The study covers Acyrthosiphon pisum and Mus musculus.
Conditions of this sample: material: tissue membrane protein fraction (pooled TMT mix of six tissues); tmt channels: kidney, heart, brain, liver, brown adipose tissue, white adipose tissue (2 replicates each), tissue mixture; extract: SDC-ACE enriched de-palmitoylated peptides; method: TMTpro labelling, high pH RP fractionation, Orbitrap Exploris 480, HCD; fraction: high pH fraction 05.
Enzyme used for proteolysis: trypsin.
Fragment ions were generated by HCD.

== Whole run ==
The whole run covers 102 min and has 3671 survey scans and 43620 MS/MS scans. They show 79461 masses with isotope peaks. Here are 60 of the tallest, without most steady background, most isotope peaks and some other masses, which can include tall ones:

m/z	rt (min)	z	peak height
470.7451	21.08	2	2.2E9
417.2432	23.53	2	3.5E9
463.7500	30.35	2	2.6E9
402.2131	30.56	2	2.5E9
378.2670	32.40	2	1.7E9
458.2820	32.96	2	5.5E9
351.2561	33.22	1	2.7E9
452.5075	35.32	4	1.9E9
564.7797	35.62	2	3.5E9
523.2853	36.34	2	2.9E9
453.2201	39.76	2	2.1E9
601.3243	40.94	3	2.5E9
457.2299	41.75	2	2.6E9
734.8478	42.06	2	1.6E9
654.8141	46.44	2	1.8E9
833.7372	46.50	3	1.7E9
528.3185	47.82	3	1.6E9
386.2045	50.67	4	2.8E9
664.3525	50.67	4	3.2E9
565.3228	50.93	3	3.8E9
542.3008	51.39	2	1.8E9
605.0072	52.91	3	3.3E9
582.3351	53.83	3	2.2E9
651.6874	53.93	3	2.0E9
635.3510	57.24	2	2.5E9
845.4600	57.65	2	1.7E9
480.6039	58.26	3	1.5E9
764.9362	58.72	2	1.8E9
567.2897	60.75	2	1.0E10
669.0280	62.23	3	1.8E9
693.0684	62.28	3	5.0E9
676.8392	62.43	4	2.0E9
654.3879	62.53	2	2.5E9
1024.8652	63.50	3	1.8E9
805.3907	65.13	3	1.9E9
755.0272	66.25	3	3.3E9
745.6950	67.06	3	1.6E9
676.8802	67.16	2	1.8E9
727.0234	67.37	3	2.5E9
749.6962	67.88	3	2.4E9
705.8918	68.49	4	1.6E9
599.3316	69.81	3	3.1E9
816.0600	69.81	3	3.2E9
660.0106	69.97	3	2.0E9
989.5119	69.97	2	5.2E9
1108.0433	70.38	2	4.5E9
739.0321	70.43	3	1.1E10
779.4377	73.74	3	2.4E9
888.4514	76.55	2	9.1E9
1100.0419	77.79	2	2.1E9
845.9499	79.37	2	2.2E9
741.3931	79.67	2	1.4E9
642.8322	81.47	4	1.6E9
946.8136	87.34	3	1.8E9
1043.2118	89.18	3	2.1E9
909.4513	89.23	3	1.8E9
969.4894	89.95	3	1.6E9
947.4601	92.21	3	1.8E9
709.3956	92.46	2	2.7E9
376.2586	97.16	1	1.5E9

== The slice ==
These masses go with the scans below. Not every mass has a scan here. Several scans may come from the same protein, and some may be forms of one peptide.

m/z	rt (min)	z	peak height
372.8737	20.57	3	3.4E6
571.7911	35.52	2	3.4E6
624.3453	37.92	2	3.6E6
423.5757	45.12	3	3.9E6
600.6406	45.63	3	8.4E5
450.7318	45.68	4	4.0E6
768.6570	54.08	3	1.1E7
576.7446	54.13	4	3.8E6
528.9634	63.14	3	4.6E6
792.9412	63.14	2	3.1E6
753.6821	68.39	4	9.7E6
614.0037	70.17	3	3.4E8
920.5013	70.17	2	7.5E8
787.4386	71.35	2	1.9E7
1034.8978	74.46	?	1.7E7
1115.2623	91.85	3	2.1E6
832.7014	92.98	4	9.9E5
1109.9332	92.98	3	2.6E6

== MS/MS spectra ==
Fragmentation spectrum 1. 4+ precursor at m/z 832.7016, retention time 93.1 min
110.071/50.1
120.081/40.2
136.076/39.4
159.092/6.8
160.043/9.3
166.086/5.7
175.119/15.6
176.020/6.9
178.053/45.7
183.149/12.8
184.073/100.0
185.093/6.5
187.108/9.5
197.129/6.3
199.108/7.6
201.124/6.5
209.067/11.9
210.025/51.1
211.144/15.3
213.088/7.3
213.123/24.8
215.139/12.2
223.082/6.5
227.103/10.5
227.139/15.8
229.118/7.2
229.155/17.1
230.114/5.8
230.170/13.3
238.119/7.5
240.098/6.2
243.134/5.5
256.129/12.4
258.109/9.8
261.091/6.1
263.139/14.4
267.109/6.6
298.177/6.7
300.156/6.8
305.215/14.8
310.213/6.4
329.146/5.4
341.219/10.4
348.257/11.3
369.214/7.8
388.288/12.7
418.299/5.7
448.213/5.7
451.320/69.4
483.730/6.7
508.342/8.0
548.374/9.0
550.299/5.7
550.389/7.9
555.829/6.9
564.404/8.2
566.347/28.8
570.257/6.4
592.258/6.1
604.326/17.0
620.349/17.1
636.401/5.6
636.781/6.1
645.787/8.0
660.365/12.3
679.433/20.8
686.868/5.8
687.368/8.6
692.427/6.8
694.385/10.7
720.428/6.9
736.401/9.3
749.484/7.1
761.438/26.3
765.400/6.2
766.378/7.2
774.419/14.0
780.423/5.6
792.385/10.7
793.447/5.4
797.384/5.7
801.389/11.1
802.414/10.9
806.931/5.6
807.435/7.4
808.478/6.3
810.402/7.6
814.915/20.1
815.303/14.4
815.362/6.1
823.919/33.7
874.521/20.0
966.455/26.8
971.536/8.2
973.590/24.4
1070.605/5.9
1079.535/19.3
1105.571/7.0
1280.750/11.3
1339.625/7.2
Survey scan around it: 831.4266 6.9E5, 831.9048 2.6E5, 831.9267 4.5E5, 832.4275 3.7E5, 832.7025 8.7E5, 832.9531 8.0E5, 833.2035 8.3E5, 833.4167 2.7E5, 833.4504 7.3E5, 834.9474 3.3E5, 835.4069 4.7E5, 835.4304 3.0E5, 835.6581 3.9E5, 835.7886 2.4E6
ID: HLEGLSEEAIMELNLPTGIPIVYELDK(tmtpro) [high]
Source protein: Phosphoglycerate mutase 1 (Pgam1, Q9DBJ1)
Peaks accounted for: 451.320 [y(1)], 566.347 [y(2)], 679.433 [y(3)], 808.478 [y(4)], 971.536 [y(5)], 1070.605 [y(6)], 1280.750 [y(8)], 550.299 [b(5)], 766.378 [b(7)], 448.213 [b(8)(2+)], 966.455 [b(9)], 483.730 [b(9)(2+)], 1079.535 [b(10)], 1339.625 [b(12)], 238.119 [int. PTG-18], 256.129 [int. PTG], 300.156 [int. LEG], 310.213 [int. PIV], 341.219 [int. LNL], 369.214 [int. LPTG], 110.071 [Imm-H], 136.076 [Imm-Y], 305.215 [whole tag]

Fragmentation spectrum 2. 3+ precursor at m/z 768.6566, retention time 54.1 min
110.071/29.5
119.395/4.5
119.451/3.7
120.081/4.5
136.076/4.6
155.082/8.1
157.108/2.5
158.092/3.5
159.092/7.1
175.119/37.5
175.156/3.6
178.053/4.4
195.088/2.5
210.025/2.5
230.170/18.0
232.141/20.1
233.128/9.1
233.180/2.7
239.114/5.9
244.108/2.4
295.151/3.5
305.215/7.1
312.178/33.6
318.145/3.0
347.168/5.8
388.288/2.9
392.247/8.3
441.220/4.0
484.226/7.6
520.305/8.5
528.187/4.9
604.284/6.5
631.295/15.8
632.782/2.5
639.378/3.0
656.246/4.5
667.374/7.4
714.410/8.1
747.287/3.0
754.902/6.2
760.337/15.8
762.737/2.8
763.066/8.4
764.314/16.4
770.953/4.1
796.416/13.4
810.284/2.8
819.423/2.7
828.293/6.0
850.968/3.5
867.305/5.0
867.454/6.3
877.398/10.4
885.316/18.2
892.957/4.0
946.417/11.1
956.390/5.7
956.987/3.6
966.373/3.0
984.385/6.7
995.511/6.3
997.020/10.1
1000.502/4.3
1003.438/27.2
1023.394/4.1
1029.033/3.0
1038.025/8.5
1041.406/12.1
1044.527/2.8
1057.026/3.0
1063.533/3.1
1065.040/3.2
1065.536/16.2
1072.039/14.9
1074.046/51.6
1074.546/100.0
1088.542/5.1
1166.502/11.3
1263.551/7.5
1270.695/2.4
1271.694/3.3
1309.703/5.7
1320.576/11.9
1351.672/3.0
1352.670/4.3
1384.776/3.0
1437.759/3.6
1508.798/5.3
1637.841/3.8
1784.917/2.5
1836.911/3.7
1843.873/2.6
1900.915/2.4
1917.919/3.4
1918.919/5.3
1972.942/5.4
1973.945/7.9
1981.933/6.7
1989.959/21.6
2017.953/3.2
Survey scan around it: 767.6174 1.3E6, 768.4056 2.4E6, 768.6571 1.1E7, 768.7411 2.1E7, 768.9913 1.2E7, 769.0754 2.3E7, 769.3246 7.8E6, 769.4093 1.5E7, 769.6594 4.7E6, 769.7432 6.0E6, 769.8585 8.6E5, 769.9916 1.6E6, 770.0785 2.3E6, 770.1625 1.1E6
ID: HTC(cam)EQGDGVGPYGWEFHDGR [high]
Source protein: Mannosyl-oligosaccharide glucosidase (Mogs, Q80UM7)
Peaks accounted for: 175.119 [y(1)], 232.141 [y(2)], 347.168 [y(3)], 484.226 [y(4)], 631.295 [y(5)], 760.337 [y(6)], 946.417 [y(7)], 1003.438 [y(8)], 1166.502 [y(9)], 1263.551 [y(10)], 1320.576 [y(11)], 239.114 [b(2)], 528.187 [b(4)], 656.246 [b(5)], 828.293 [b(7)], 885.316 [b(8)], 984.385 [b(9)], 1041.406 [b(10)], 157.108 [y(1)-18], 158.092 [y(1)-17], 810.284 [b(7)-18], 867.305 [b(8)-18], 966.373 [b(9)-18], 1023.394 [b(10)-18], 956.390 [a(9)], 318.145 [int. GPY], 110.071 [Imm-H], 120.081 [Imm-F], 136.076 [Imm-Y], 159.092 [Imm-W]

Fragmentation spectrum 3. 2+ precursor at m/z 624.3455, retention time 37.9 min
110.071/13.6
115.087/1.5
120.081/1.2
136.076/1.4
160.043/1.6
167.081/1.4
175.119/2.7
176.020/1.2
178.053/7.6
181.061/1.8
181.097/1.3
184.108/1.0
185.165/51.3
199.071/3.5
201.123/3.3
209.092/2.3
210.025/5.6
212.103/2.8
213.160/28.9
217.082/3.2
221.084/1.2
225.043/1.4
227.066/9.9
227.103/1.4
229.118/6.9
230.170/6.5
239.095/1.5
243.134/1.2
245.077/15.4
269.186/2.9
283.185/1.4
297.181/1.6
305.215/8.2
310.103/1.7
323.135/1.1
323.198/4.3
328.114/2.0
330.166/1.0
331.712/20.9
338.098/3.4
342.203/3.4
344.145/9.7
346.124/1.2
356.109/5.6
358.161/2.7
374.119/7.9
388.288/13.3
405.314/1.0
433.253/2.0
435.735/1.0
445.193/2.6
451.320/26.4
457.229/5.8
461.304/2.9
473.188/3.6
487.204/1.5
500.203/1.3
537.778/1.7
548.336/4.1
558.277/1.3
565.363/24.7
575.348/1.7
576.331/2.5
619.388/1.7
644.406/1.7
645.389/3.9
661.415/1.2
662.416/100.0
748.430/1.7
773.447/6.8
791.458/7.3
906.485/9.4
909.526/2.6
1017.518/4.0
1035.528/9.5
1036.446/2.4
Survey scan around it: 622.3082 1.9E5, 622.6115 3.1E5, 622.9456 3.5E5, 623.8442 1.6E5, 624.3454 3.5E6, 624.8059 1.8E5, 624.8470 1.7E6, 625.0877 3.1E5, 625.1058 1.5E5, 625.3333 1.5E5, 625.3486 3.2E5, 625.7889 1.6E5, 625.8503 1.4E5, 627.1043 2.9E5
ID: IVEDEPNK(tmtpro) [high]
Source protein: Exportin-2 (Cse1l, Q9ERK4)
Peaks accounted for: 451.320 [y(1)], 565.363 [y(2)], 662.416 [y(3)], 791.458 [y(4)], 906.485 [y(5)], 1035.528 [y(6)], 213.160 [b(2)], 342.203 [b(3)], 457.229 [b(4)], 548.336 [y(2)-17], 644.406 [y(3)-18], 645.389 [y(3)-17], 773.447 [y(4)-18], 1017.518 [y(6)-18], 185.165 [a(2)], 184.108 [int. PN-28], 201.123 [int. VE-28], 209.092 [int. EP-18], 212.103 [int. PN], 217.082 [int. ED-28], 227.066 [int. ED-18], 227.103 [int. EP], 229.118 [int. VE], 245.077 [int. ED], 344.145 [int. VED], 356.109 [int. EDE-18], 374.119 [int. EDE], 473.188 [int. VEDE], 305.215 [whole tag]

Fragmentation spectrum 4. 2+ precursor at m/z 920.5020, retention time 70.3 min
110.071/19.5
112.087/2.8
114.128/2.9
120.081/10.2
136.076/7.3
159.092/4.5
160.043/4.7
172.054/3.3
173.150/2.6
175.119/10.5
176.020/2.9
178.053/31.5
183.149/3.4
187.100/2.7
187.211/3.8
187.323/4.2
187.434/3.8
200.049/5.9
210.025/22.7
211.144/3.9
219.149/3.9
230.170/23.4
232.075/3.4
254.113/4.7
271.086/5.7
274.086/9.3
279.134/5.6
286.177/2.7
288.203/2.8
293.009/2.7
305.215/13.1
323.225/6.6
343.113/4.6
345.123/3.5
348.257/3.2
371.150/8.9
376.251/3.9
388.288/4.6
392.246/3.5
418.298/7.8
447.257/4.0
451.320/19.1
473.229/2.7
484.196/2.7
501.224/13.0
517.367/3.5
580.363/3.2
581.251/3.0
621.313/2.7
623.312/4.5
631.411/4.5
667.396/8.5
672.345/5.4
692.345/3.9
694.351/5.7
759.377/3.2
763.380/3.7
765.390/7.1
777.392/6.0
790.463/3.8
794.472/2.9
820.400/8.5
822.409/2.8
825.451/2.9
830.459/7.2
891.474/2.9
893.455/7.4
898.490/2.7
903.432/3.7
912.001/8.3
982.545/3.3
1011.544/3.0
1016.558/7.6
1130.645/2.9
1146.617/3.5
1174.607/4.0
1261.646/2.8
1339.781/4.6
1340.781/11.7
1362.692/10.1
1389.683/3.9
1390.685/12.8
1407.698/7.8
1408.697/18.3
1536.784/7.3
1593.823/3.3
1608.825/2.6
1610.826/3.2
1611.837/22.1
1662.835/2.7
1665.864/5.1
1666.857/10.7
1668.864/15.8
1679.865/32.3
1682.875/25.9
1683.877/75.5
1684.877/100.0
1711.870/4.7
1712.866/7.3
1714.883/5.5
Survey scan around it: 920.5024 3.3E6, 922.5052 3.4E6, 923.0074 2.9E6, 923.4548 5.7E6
ID: (ac)-AC(cam)ARPLISVYSEK(tmtpro) [fairly high]
Source protein: Large ribosomal subunit protein uL4 (Rpl4, Q9D8E6)
Peaks accounted for: 451.320 [y(1)], 580.363 [y(2)], 667.396 [y(3)], 830.459 [y(4)], 1016.558 [y(6)], 1339.781 [y(9)], 274.086 [b(2)], 345.123 [b(3)], 501.224 [b(4)], 1389.683 [b(12)], 484.196 [b(4)-17], 581.251 [b(5)-17], 473.229 [a(4)], 112.087 [Imm-R-17], 136.076 [Imm-Y], 305.215 [whole tag]

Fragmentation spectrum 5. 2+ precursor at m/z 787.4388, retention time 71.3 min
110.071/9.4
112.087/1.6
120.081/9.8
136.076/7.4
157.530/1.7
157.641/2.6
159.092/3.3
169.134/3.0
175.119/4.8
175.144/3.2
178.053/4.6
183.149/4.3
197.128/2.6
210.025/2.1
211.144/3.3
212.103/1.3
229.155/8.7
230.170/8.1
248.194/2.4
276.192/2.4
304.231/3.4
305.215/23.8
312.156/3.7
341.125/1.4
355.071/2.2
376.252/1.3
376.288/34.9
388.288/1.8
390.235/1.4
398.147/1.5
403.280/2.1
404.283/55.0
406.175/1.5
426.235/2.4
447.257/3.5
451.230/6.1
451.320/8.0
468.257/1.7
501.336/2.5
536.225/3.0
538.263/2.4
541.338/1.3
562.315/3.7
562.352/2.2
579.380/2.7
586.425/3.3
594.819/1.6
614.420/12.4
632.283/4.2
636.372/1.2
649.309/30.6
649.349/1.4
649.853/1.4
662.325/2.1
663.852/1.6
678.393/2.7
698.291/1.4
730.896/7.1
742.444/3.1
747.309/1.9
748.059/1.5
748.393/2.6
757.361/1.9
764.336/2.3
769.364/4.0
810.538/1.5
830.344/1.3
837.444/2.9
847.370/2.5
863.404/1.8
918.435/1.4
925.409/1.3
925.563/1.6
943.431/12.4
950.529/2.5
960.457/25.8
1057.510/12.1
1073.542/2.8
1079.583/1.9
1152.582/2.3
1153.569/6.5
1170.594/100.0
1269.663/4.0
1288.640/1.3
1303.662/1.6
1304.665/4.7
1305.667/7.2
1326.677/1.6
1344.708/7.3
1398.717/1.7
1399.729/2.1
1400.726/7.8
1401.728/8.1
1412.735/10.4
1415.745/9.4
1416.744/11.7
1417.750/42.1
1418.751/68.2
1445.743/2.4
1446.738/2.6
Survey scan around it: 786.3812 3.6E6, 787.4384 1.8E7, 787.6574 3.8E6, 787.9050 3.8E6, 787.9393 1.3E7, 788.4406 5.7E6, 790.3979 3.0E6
ID: (tmtpro)-VPIPVDRSC(cam)GGL [high]
Source protein: Glycerol-3-phosphate dehydrogenase, mitochondrial (Gpd2, Q64521)
Peaks accounted for: 406.175 [y(4)], 649.309 [y(6)], 764.336 [y(7)], 863.404 [y(8)], 960.457 [y(9)], 1073.542 [y(10)], 1170.594 [y(11)], 404.283 [b(1)], 501.336 [b(2)], 614.420 [b(3)], 810.538 [b(5)], 925.563 [b(6)], 541.338 [b(7)(2+)], 632.283 [y(6)-17], 747.309 [y(7)-17], 943.431 [y(9)-17], 1152.582 [y(11)-18], 1153.569 [y(11)-17], 376.288 [a(1)], 586.425 [a(3)], 169.134 [int. PV-28], 183.149 [int. PI-28], 197.128 [int. PV], 211.144 [int. PI], 312.156 [int. PVD], 468.257 [int. PVDR], 678.393 [int. PIPVDR], 112.087 [Imm-R-17], 305.215 [whole tag]

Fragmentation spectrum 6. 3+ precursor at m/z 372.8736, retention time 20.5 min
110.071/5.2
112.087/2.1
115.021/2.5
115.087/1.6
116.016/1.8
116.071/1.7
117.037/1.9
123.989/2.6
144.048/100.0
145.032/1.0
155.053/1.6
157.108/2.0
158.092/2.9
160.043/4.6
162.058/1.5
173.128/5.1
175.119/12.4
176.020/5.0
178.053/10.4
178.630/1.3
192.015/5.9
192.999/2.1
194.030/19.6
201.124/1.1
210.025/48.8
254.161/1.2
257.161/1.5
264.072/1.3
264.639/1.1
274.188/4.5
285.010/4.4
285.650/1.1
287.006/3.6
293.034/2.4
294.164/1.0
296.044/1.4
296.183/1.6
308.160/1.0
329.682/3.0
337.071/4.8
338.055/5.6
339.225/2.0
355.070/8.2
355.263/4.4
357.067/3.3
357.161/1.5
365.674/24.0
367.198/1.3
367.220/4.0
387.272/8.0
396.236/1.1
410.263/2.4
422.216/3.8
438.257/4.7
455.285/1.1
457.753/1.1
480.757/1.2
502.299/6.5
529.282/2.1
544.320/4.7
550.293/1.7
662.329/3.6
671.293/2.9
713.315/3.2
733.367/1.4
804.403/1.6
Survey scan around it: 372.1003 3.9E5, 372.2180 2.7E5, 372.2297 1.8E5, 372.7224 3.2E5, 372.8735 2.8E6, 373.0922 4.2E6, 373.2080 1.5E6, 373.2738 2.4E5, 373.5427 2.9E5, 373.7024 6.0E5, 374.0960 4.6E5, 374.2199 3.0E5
ID: RRAAC(cam)DLVR [high]
Source protein: Exportin-2 (Cse1l, Q9ERK4)
Peaks accounted for: 175.119 [y(1)], 274.188 [y(2)], 387.272 [y(3)], 502.299 [y(4)], 662.329 [y(5)], 733.367 [y(6)], 804.403 [y(7)], 480.757 [y(8)(2+)], 157.108 [b(2)(2+)], 455.285 [b(4)], 308.160 [b(5)(2+)], 365.674 [b(6)(2+)], 422.216 [b(7)(2+)], 158.092 [y(1)-17], 257.161 [y(2)-17], 296.183 [b(2)-17], 367.220 [b(3)-17], 438.257 [b(4)-17], 713.315 [b(6)-17], 357.161 [b(6)-17(2+)], 367.198 [parent-17(3+)], 112.087 [Imm-R-17]

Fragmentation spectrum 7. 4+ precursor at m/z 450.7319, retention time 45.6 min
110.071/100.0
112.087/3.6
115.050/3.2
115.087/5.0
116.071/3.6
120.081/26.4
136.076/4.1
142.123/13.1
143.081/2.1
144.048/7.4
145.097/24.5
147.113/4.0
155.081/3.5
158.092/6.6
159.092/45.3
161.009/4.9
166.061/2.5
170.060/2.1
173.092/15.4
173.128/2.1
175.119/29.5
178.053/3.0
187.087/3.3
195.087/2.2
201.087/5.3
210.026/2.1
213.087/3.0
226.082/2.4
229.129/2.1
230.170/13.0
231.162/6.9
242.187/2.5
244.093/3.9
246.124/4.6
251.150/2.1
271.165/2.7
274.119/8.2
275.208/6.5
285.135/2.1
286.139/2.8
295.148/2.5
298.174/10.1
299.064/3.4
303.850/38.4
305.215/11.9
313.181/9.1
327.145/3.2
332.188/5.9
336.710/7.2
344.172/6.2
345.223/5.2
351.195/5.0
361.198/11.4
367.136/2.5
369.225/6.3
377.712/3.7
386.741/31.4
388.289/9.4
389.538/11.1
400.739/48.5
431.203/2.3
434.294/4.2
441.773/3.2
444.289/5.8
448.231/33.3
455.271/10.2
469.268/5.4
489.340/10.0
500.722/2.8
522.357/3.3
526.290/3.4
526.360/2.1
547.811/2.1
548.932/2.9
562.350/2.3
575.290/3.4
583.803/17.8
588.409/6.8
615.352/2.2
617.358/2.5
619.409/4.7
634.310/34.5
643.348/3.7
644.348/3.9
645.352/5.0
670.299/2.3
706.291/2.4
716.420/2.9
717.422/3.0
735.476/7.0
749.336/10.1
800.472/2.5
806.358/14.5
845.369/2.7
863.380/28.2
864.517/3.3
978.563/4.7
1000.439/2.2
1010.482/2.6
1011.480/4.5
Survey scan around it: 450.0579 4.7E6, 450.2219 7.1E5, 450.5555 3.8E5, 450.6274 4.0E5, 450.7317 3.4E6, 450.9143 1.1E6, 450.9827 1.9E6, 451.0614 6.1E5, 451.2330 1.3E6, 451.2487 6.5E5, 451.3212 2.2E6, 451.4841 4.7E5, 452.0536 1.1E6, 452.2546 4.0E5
ID: (tmtpro)-RPGGQHGGDWSWR [high]
Source protein: Mannosyl-oligosaccharide glucosidase (Mogs, Q80UM7)
Peaks accounted for: 175.119 [y(1)], 361.198 [y(2)], 448.231 [y(3)], 634.310 [y(4)], 749.336 [y(5)], 806.358 [y(6)], 863.380 [y(7)], 1000.439 [y(8)], 500.722 [y(8)(2+)], 670.299 [y(12)(2+)], 231.162 [b(1)(2+)], 336.710 [b(4)(2+)], 800.472 [b(5)], 400.739 [b(5)(2+)], 469.268 [b(6)(2+)], 313.181 [b(6)(3+)], 332.188 [b(7)(3+)], 526.290 [b(8)(2+)], 351.195 [b(8)(3+)], 583.803 [b(9)(2+)], 389.538 [b(9)(3+)], 158.092 [y(1)-17], 344.172 [y(2)-17], 431.203 [y(3)-17], 845.369 [y(7)-18], 575.290 [b(9)-17(2+)], 115.050 [int. GG], 155.081 [int. PG], 195.087 [int. HG], 246.124 [int. WS-28], 274.119 [int. WS], 367.136 [int. HGGD], 110.071 [Imm-H], 112.087 [Imm-R-17], 159.092 [Imm-W], 305.215 [whole tag]

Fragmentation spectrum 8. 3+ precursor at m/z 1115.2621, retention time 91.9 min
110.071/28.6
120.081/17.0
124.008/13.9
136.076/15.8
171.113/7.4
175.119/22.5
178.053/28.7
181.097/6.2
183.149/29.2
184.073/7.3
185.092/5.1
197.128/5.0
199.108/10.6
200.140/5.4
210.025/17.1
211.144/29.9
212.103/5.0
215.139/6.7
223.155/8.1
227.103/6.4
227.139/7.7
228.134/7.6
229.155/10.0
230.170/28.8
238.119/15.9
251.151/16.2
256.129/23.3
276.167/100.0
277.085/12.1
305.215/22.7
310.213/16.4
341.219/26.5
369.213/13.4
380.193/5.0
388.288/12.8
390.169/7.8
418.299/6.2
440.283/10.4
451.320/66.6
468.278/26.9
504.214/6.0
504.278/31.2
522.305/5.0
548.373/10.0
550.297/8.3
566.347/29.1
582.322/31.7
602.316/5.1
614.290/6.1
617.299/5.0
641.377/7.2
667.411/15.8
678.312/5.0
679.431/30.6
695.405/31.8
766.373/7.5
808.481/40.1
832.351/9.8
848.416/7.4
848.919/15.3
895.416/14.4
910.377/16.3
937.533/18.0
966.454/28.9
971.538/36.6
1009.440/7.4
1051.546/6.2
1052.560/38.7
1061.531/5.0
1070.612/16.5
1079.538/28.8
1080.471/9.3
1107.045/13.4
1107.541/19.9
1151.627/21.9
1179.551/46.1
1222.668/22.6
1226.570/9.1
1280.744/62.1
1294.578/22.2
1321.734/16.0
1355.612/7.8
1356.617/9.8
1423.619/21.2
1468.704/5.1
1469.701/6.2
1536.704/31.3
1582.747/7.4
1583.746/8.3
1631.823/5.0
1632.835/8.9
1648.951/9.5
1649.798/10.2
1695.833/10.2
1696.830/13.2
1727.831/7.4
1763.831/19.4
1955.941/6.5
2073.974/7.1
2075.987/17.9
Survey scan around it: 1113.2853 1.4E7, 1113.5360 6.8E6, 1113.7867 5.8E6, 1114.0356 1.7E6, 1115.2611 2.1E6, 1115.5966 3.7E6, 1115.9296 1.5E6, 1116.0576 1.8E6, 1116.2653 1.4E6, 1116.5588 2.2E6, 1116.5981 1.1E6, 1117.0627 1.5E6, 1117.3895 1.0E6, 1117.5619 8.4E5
Relative to scan 1, this peptide measures about 15.99 Da heavier. The peaks in common include scan 1's b(10), y(1), y(2), y(3), y(4), y(5), y(6) and y(8). Moved by the same mass: that scan's b(12) to 1355.612.
ID: HLEGLSEEAIM(ox)ELNLPTGIPIVYELDK(tmtpro) [high]
Source protein: Phosphoglycerate mutase 1 (Pgam1, Q9DBJ1)
Peaks accounted for: 451.320 [y(1)], 566.347 [y(2)], 679.431 [y(3)], 808.481 [y(4)], 971.538 [y(5)], 1070.612 [y(6)], 1280.744 [y(8)], 1648.951 [y(12)], 251.151 [b(2)], 380.193 [b(3)], 550.297 [b(5)], 766.373 [b(7)], 895.416 [b(8)], 966.454 [b(9)], 1079.538 [b(10)], 1226.570 [b(11)], 1355.612 [b(12)], 678.312 [b(12)(2+)], 1468.704 [b(13)], 1582.747 [b(14)], 1695.833 [b(15)], 848.416 [b(15)(2+)], 1061.531 [b(10)-18], 1631.823 [b(15)-64], 223.155 [a(2)], 522.305 [a(5)], 1051.546 [a(10)], 238.119 [int. PTG-18], 256.129 [int. PTG], 310.213 [int. PIV], 341.219 [int. LNL], 369.213 [int. LPTG], 390.169 [int. IM(ox)E], 504.214 [int. M(ox)ELN], 602.316 [int. PIVYE], 110.071 [Imm-H], 136.076 [Imm-Y], 305.215 [whole tag], 1356.617 [b(12)+i], 1469.701 [b(13)+i], 1583.746 [b(14)+i], 1632.835 [b(15)-64+i], 1696.830 [b(15)+i]

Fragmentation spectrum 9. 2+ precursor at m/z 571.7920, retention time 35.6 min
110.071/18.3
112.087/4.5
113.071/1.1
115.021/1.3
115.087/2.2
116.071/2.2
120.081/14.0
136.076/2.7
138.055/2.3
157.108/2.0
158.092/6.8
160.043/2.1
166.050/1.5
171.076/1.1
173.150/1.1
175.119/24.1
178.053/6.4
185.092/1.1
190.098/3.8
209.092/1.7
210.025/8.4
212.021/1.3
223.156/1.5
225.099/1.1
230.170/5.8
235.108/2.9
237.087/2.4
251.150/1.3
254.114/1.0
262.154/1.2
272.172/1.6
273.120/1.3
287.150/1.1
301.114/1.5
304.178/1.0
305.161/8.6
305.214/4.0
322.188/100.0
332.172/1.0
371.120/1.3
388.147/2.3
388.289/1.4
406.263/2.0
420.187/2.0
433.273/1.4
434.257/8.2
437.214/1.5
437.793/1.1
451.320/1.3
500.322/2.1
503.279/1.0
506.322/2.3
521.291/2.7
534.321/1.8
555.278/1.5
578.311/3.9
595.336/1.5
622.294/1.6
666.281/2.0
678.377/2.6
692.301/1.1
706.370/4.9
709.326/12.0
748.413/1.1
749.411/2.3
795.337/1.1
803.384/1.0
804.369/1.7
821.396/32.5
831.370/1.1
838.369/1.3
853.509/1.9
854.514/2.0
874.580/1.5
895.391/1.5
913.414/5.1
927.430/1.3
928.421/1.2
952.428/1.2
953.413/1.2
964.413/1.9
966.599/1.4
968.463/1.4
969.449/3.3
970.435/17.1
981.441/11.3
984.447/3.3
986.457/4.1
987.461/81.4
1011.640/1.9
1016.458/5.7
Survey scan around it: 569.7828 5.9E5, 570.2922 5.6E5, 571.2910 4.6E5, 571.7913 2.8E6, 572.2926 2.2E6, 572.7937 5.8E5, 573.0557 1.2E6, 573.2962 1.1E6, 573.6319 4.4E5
ID: (tmtpro)-ESGQDFR [high]
Source protein: P2X purinoceptor 1 (P2rx1, P51576)
Peaks accounted for: 175.119 [y(1)], 322.188 [y(2)], 437.214 [y(3)], 622.294 [y(5)], 709.326 [y(6)], 434.257 [b(1)], 521.291 [b(2)], 578.311 [b(3)], 706.370 [b(4)], 821.396 [b(5)], 968.463 [b(6)], 157.108 [y(1)-18], 158.092 [y(1)-17], 304.178 [y(2)-18], 305.161 [y(2)-17], 420.187 [y(3)-17], 692.301 [y(6)-17], 503.279 [b(2)-18], 803.384 [b(5)-18], 804.369 [b(5)-17], 406.263 [a(1)], 678.377 [a(4)], 273.120 [int. SGQ], 301.114 [int. GQD], 388.147 [int. SGQD], 112.087 [Imm-R-17], 120.081 [Imm-F], 305.214 [whole tag]

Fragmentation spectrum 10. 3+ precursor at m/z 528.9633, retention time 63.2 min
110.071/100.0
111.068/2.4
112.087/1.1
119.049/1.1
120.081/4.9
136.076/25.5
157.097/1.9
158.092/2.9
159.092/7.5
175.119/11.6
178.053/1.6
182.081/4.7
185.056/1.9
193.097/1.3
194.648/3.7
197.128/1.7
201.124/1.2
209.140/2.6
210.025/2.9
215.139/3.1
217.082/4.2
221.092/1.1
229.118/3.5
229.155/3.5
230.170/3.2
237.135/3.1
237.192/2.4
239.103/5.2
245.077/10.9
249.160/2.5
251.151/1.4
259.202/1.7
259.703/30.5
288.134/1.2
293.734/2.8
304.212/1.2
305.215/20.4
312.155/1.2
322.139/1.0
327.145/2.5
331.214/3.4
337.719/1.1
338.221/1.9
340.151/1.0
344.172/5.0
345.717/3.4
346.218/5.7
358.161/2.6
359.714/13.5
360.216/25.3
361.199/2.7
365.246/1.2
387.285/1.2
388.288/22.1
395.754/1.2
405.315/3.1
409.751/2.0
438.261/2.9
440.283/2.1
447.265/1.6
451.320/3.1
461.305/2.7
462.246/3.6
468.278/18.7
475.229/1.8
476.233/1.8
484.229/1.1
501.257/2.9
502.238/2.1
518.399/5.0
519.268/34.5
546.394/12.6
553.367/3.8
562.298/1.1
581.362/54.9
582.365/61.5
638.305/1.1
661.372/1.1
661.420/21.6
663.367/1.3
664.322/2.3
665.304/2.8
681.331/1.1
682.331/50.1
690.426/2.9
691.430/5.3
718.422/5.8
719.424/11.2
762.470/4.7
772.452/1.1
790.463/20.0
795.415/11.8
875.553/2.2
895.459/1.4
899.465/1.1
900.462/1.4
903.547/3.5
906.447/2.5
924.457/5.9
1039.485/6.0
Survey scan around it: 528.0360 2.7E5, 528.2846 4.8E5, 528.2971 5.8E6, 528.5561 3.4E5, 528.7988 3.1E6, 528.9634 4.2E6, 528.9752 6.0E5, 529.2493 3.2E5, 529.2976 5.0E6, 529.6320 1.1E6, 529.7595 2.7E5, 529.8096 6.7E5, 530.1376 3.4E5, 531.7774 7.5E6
ID: K(tmtpro)LDELYGTWR [high]
Source protein: Large ribosomal subunit protein uL4 (Rpl4, Q9D8E6)
Peaks accounted for: 175.119 [y(1)], 361.199 [y(2)], 462.246 [y(3)], 519.268 [y(4)], 682.331 [y(5)], 795.415 [y(6)], 924.457 [y(7)], 1039.485 [y(8)], 546.394 [b(2)], 661.420 [b(3)], 331.214 [b(3)(2+)], 790.463 [b(4)], 903.547 [b(5)], 158.092 [y(1)-17], 344.172 [y(2)-17], 501.257 [y(4)-18], 502.238 [y(4)-17], 664.322 [y(5)-18], 665.304 [y(5)-17], 906.447 [y(7)-18], 772.452 [b(4)-18], 405.315 [a(1)], 518.399 [a(2)], 762.470 [a(4)], 875.553 [a(5)], 322.139 [int. YGT], 340.151 [int. LDE-18], 358.161 [int. LDE], 112.087 [Imm-R-17], 136.076 [Imm-Y], 159.092 [Imm-W], 305.215 [whole tag]

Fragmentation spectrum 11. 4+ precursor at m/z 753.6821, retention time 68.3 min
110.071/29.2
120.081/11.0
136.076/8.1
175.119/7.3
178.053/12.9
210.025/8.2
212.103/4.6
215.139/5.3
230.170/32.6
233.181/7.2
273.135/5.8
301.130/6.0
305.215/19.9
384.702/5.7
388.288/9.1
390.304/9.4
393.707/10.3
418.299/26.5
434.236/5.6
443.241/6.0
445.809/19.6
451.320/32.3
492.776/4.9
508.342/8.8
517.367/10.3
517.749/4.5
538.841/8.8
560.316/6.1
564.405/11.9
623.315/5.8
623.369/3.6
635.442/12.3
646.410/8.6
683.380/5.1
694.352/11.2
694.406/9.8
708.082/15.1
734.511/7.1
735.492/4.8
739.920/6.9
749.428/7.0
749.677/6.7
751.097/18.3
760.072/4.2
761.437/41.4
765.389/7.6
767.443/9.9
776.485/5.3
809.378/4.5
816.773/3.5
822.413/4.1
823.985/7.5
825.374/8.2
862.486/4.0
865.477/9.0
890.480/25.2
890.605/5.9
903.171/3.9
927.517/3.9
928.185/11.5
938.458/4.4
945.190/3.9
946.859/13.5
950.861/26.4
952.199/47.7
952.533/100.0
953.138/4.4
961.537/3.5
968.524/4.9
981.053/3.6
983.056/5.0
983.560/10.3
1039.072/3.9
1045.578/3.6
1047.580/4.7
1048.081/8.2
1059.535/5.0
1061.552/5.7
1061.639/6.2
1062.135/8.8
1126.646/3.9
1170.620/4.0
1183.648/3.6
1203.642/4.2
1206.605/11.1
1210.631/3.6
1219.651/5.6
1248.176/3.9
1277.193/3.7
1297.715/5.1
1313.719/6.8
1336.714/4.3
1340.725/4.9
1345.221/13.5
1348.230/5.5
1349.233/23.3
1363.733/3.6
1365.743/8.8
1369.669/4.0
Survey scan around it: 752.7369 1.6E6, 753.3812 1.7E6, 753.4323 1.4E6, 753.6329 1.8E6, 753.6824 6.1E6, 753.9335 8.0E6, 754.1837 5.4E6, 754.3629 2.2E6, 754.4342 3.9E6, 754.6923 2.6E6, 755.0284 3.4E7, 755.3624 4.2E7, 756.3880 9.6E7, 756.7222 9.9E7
ID: (tmtpro)-IVEDEPNK(tmtpro)IC(cam)EADRVAIK(tmtpro) [high]
Source protein: Exportin-2 (Cse1l, Q9ERK4)
Peaks accounted for: 451.320 [y(1)], 564.405 [y(2)], 635.442 [y(3)], 734.511 [y(4)], 890.605 [y(5)], 445.809 [y(5)(2+)], 538.841 [y(7)(2+)], 1365.743 [y(9)], 683.380 [y(9)(2+)], 739.920 [y(10)(2+)], 708.082 [y(13)(3+)], 751.097 [y(14)(3+)], 1183.648 [y(15)(2+)], 1248.176 [y(16)(2+)], 1297.715 [y(17)(2+)], 865.477 [y(17)(3+)], 418.299 [b(1)], 517.367 [b(2)], 646.410 [b(3)], 761.437 [b(4)], 890.480 [b(5)], 767.443 [b(8)(2+)], 823.985 [b(9)(2+)], 968.524 [b(11)(2+)], 1061.552 [b(13)(2+)], 760.072 [b(14)(3+)], 816.773 [b(16)(3+)], 390.304 [a(1)], 862.486 [a(5)], 749.428 [parent-17(4+)], 305.215 [whole tag], 749.677 [parent-17(4+)+i]

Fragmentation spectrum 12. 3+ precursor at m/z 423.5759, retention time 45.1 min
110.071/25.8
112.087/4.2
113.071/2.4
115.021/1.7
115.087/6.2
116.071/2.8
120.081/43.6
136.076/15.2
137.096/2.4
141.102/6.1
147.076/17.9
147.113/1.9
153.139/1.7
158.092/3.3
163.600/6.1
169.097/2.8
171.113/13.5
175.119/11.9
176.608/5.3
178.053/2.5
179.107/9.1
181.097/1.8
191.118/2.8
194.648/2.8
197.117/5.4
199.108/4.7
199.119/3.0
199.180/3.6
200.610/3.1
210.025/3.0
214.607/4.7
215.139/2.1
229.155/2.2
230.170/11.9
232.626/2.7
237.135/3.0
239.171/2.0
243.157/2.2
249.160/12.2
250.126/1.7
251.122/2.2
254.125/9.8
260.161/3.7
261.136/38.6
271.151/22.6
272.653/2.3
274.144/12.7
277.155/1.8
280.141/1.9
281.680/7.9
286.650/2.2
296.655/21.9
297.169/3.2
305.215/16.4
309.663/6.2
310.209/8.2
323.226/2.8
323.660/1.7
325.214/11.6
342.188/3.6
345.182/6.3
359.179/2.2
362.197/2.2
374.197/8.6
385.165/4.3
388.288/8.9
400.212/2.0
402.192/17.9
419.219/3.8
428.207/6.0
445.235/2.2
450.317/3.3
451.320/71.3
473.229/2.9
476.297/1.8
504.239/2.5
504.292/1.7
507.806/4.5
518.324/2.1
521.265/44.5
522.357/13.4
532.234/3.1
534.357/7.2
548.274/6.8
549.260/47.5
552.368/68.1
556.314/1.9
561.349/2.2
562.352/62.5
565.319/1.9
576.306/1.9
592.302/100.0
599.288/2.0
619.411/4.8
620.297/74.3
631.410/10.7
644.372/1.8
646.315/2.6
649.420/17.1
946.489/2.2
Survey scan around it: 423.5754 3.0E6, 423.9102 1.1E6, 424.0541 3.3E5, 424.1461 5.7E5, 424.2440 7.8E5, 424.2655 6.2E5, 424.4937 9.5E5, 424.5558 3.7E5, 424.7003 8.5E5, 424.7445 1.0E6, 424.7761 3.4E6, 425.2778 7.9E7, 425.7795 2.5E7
ID: GGRMFAPTK(tmtpro) [high]
Source protein: Large ribosomal subunit protein uL4 (Rpl4, Q9D8E6)
Peaks accounted for: 451.320 [y(1)], 552.368 [y(2)], 649.420 [y(3)], 325.214 [y(3)(2+)], 271.151 [b(3)], 402.192 [b(4)], 549.260 [b(5)], 620.297 [b(6)], 359.179 [b(7)(2+)], 534.357 [y(2)-18], 631.410 [y(3)-18], 254.125 [b(3)-17], 385.165 [b(4)-17], 532.234 [b(5)-17], 243.157 [a(3)], 374.197 [a(4)], 521.265 [a(5)], 592.302 [a(6)], 112.087 [Imm-R-17], 120.081 [Imm-F], 305.215 [whole tag]

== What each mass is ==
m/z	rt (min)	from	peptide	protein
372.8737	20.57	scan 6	RRAAC(cam)DLVR	Cse1l
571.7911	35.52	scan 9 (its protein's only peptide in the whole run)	(tmtpro)-ESGQDFR	P2rx1 (rests on one peptide)
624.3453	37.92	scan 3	IVEDEPNK(tmtpro)	Cse1l
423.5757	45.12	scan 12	GGRMFAPTK(tmtpro)	Rpl4
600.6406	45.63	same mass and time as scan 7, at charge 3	(tmtpro)-RPGGQHGGDWSWR	Mogs
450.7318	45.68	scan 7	(tmtpro)-RPGGQHGGDWSWR	Mogs
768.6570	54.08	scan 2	HTC(cam)EQGDGVGPYGWEFHDGR	Mogs
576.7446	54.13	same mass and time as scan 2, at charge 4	HTC(cam)EQGDGVGPYGWEFHDGR	Mogs
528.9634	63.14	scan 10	K(tmtpro)LDELYGTWR	Rpl4
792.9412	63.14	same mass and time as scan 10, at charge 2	K(tmtpro)LDELYGTWR	Rpl4
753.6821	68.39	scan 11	(tmtpro)-IVEDEPNK(tmtpro)IC(cam)EADRVAIK(tmtpro)	Cse1l
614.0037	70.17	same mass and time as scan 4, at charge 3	(ac)-AC(cam)ARPLISVYSEK(tmtpro)	Rpl4
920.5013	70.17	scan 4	(ac)-AC(cam)ARPLISVYSEK(tmtpro)	Rpl4
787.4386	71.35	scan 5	(tmtpro)-VPIPVDRSC(cam)GGL	Gpd2
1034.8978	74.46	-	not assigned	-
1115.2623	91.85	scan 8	HLEGLSEEAIM(ox)ELNLPTGIPIVYELDK(tmtpro)	Pgam1
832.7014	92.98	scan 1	HLEGLSEEAIMELNLPTGIPIVYELDK(tmtpro)	Pgam1
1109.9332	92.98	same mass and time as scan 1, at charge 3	HLEGLSEEAIMELNLPTGIPIVYELDK(tmtpro)	Pgam1

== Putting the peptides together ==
- Scans 2 and 7: 2 peptides of Mannosyl-oligosaccharide glucosidase (Mogs, Q80UM7). These scans cover residues 134-153 and 174-186 of its 834 residues.
- Scans 3, 6 and 11: 3 peptides of Exportin-2 (Cse1l, Q9ERK4). These scans cover residues 76-93 and 383-391 of its 971 residues.
- Scans 4, 10 and 12: 3 peptides of Large ribosomal subunit protein uL4 (Rpl4, Q9D8E6). These scans cover residues 2-14, 98-106 and 259-268 of its 419 residues.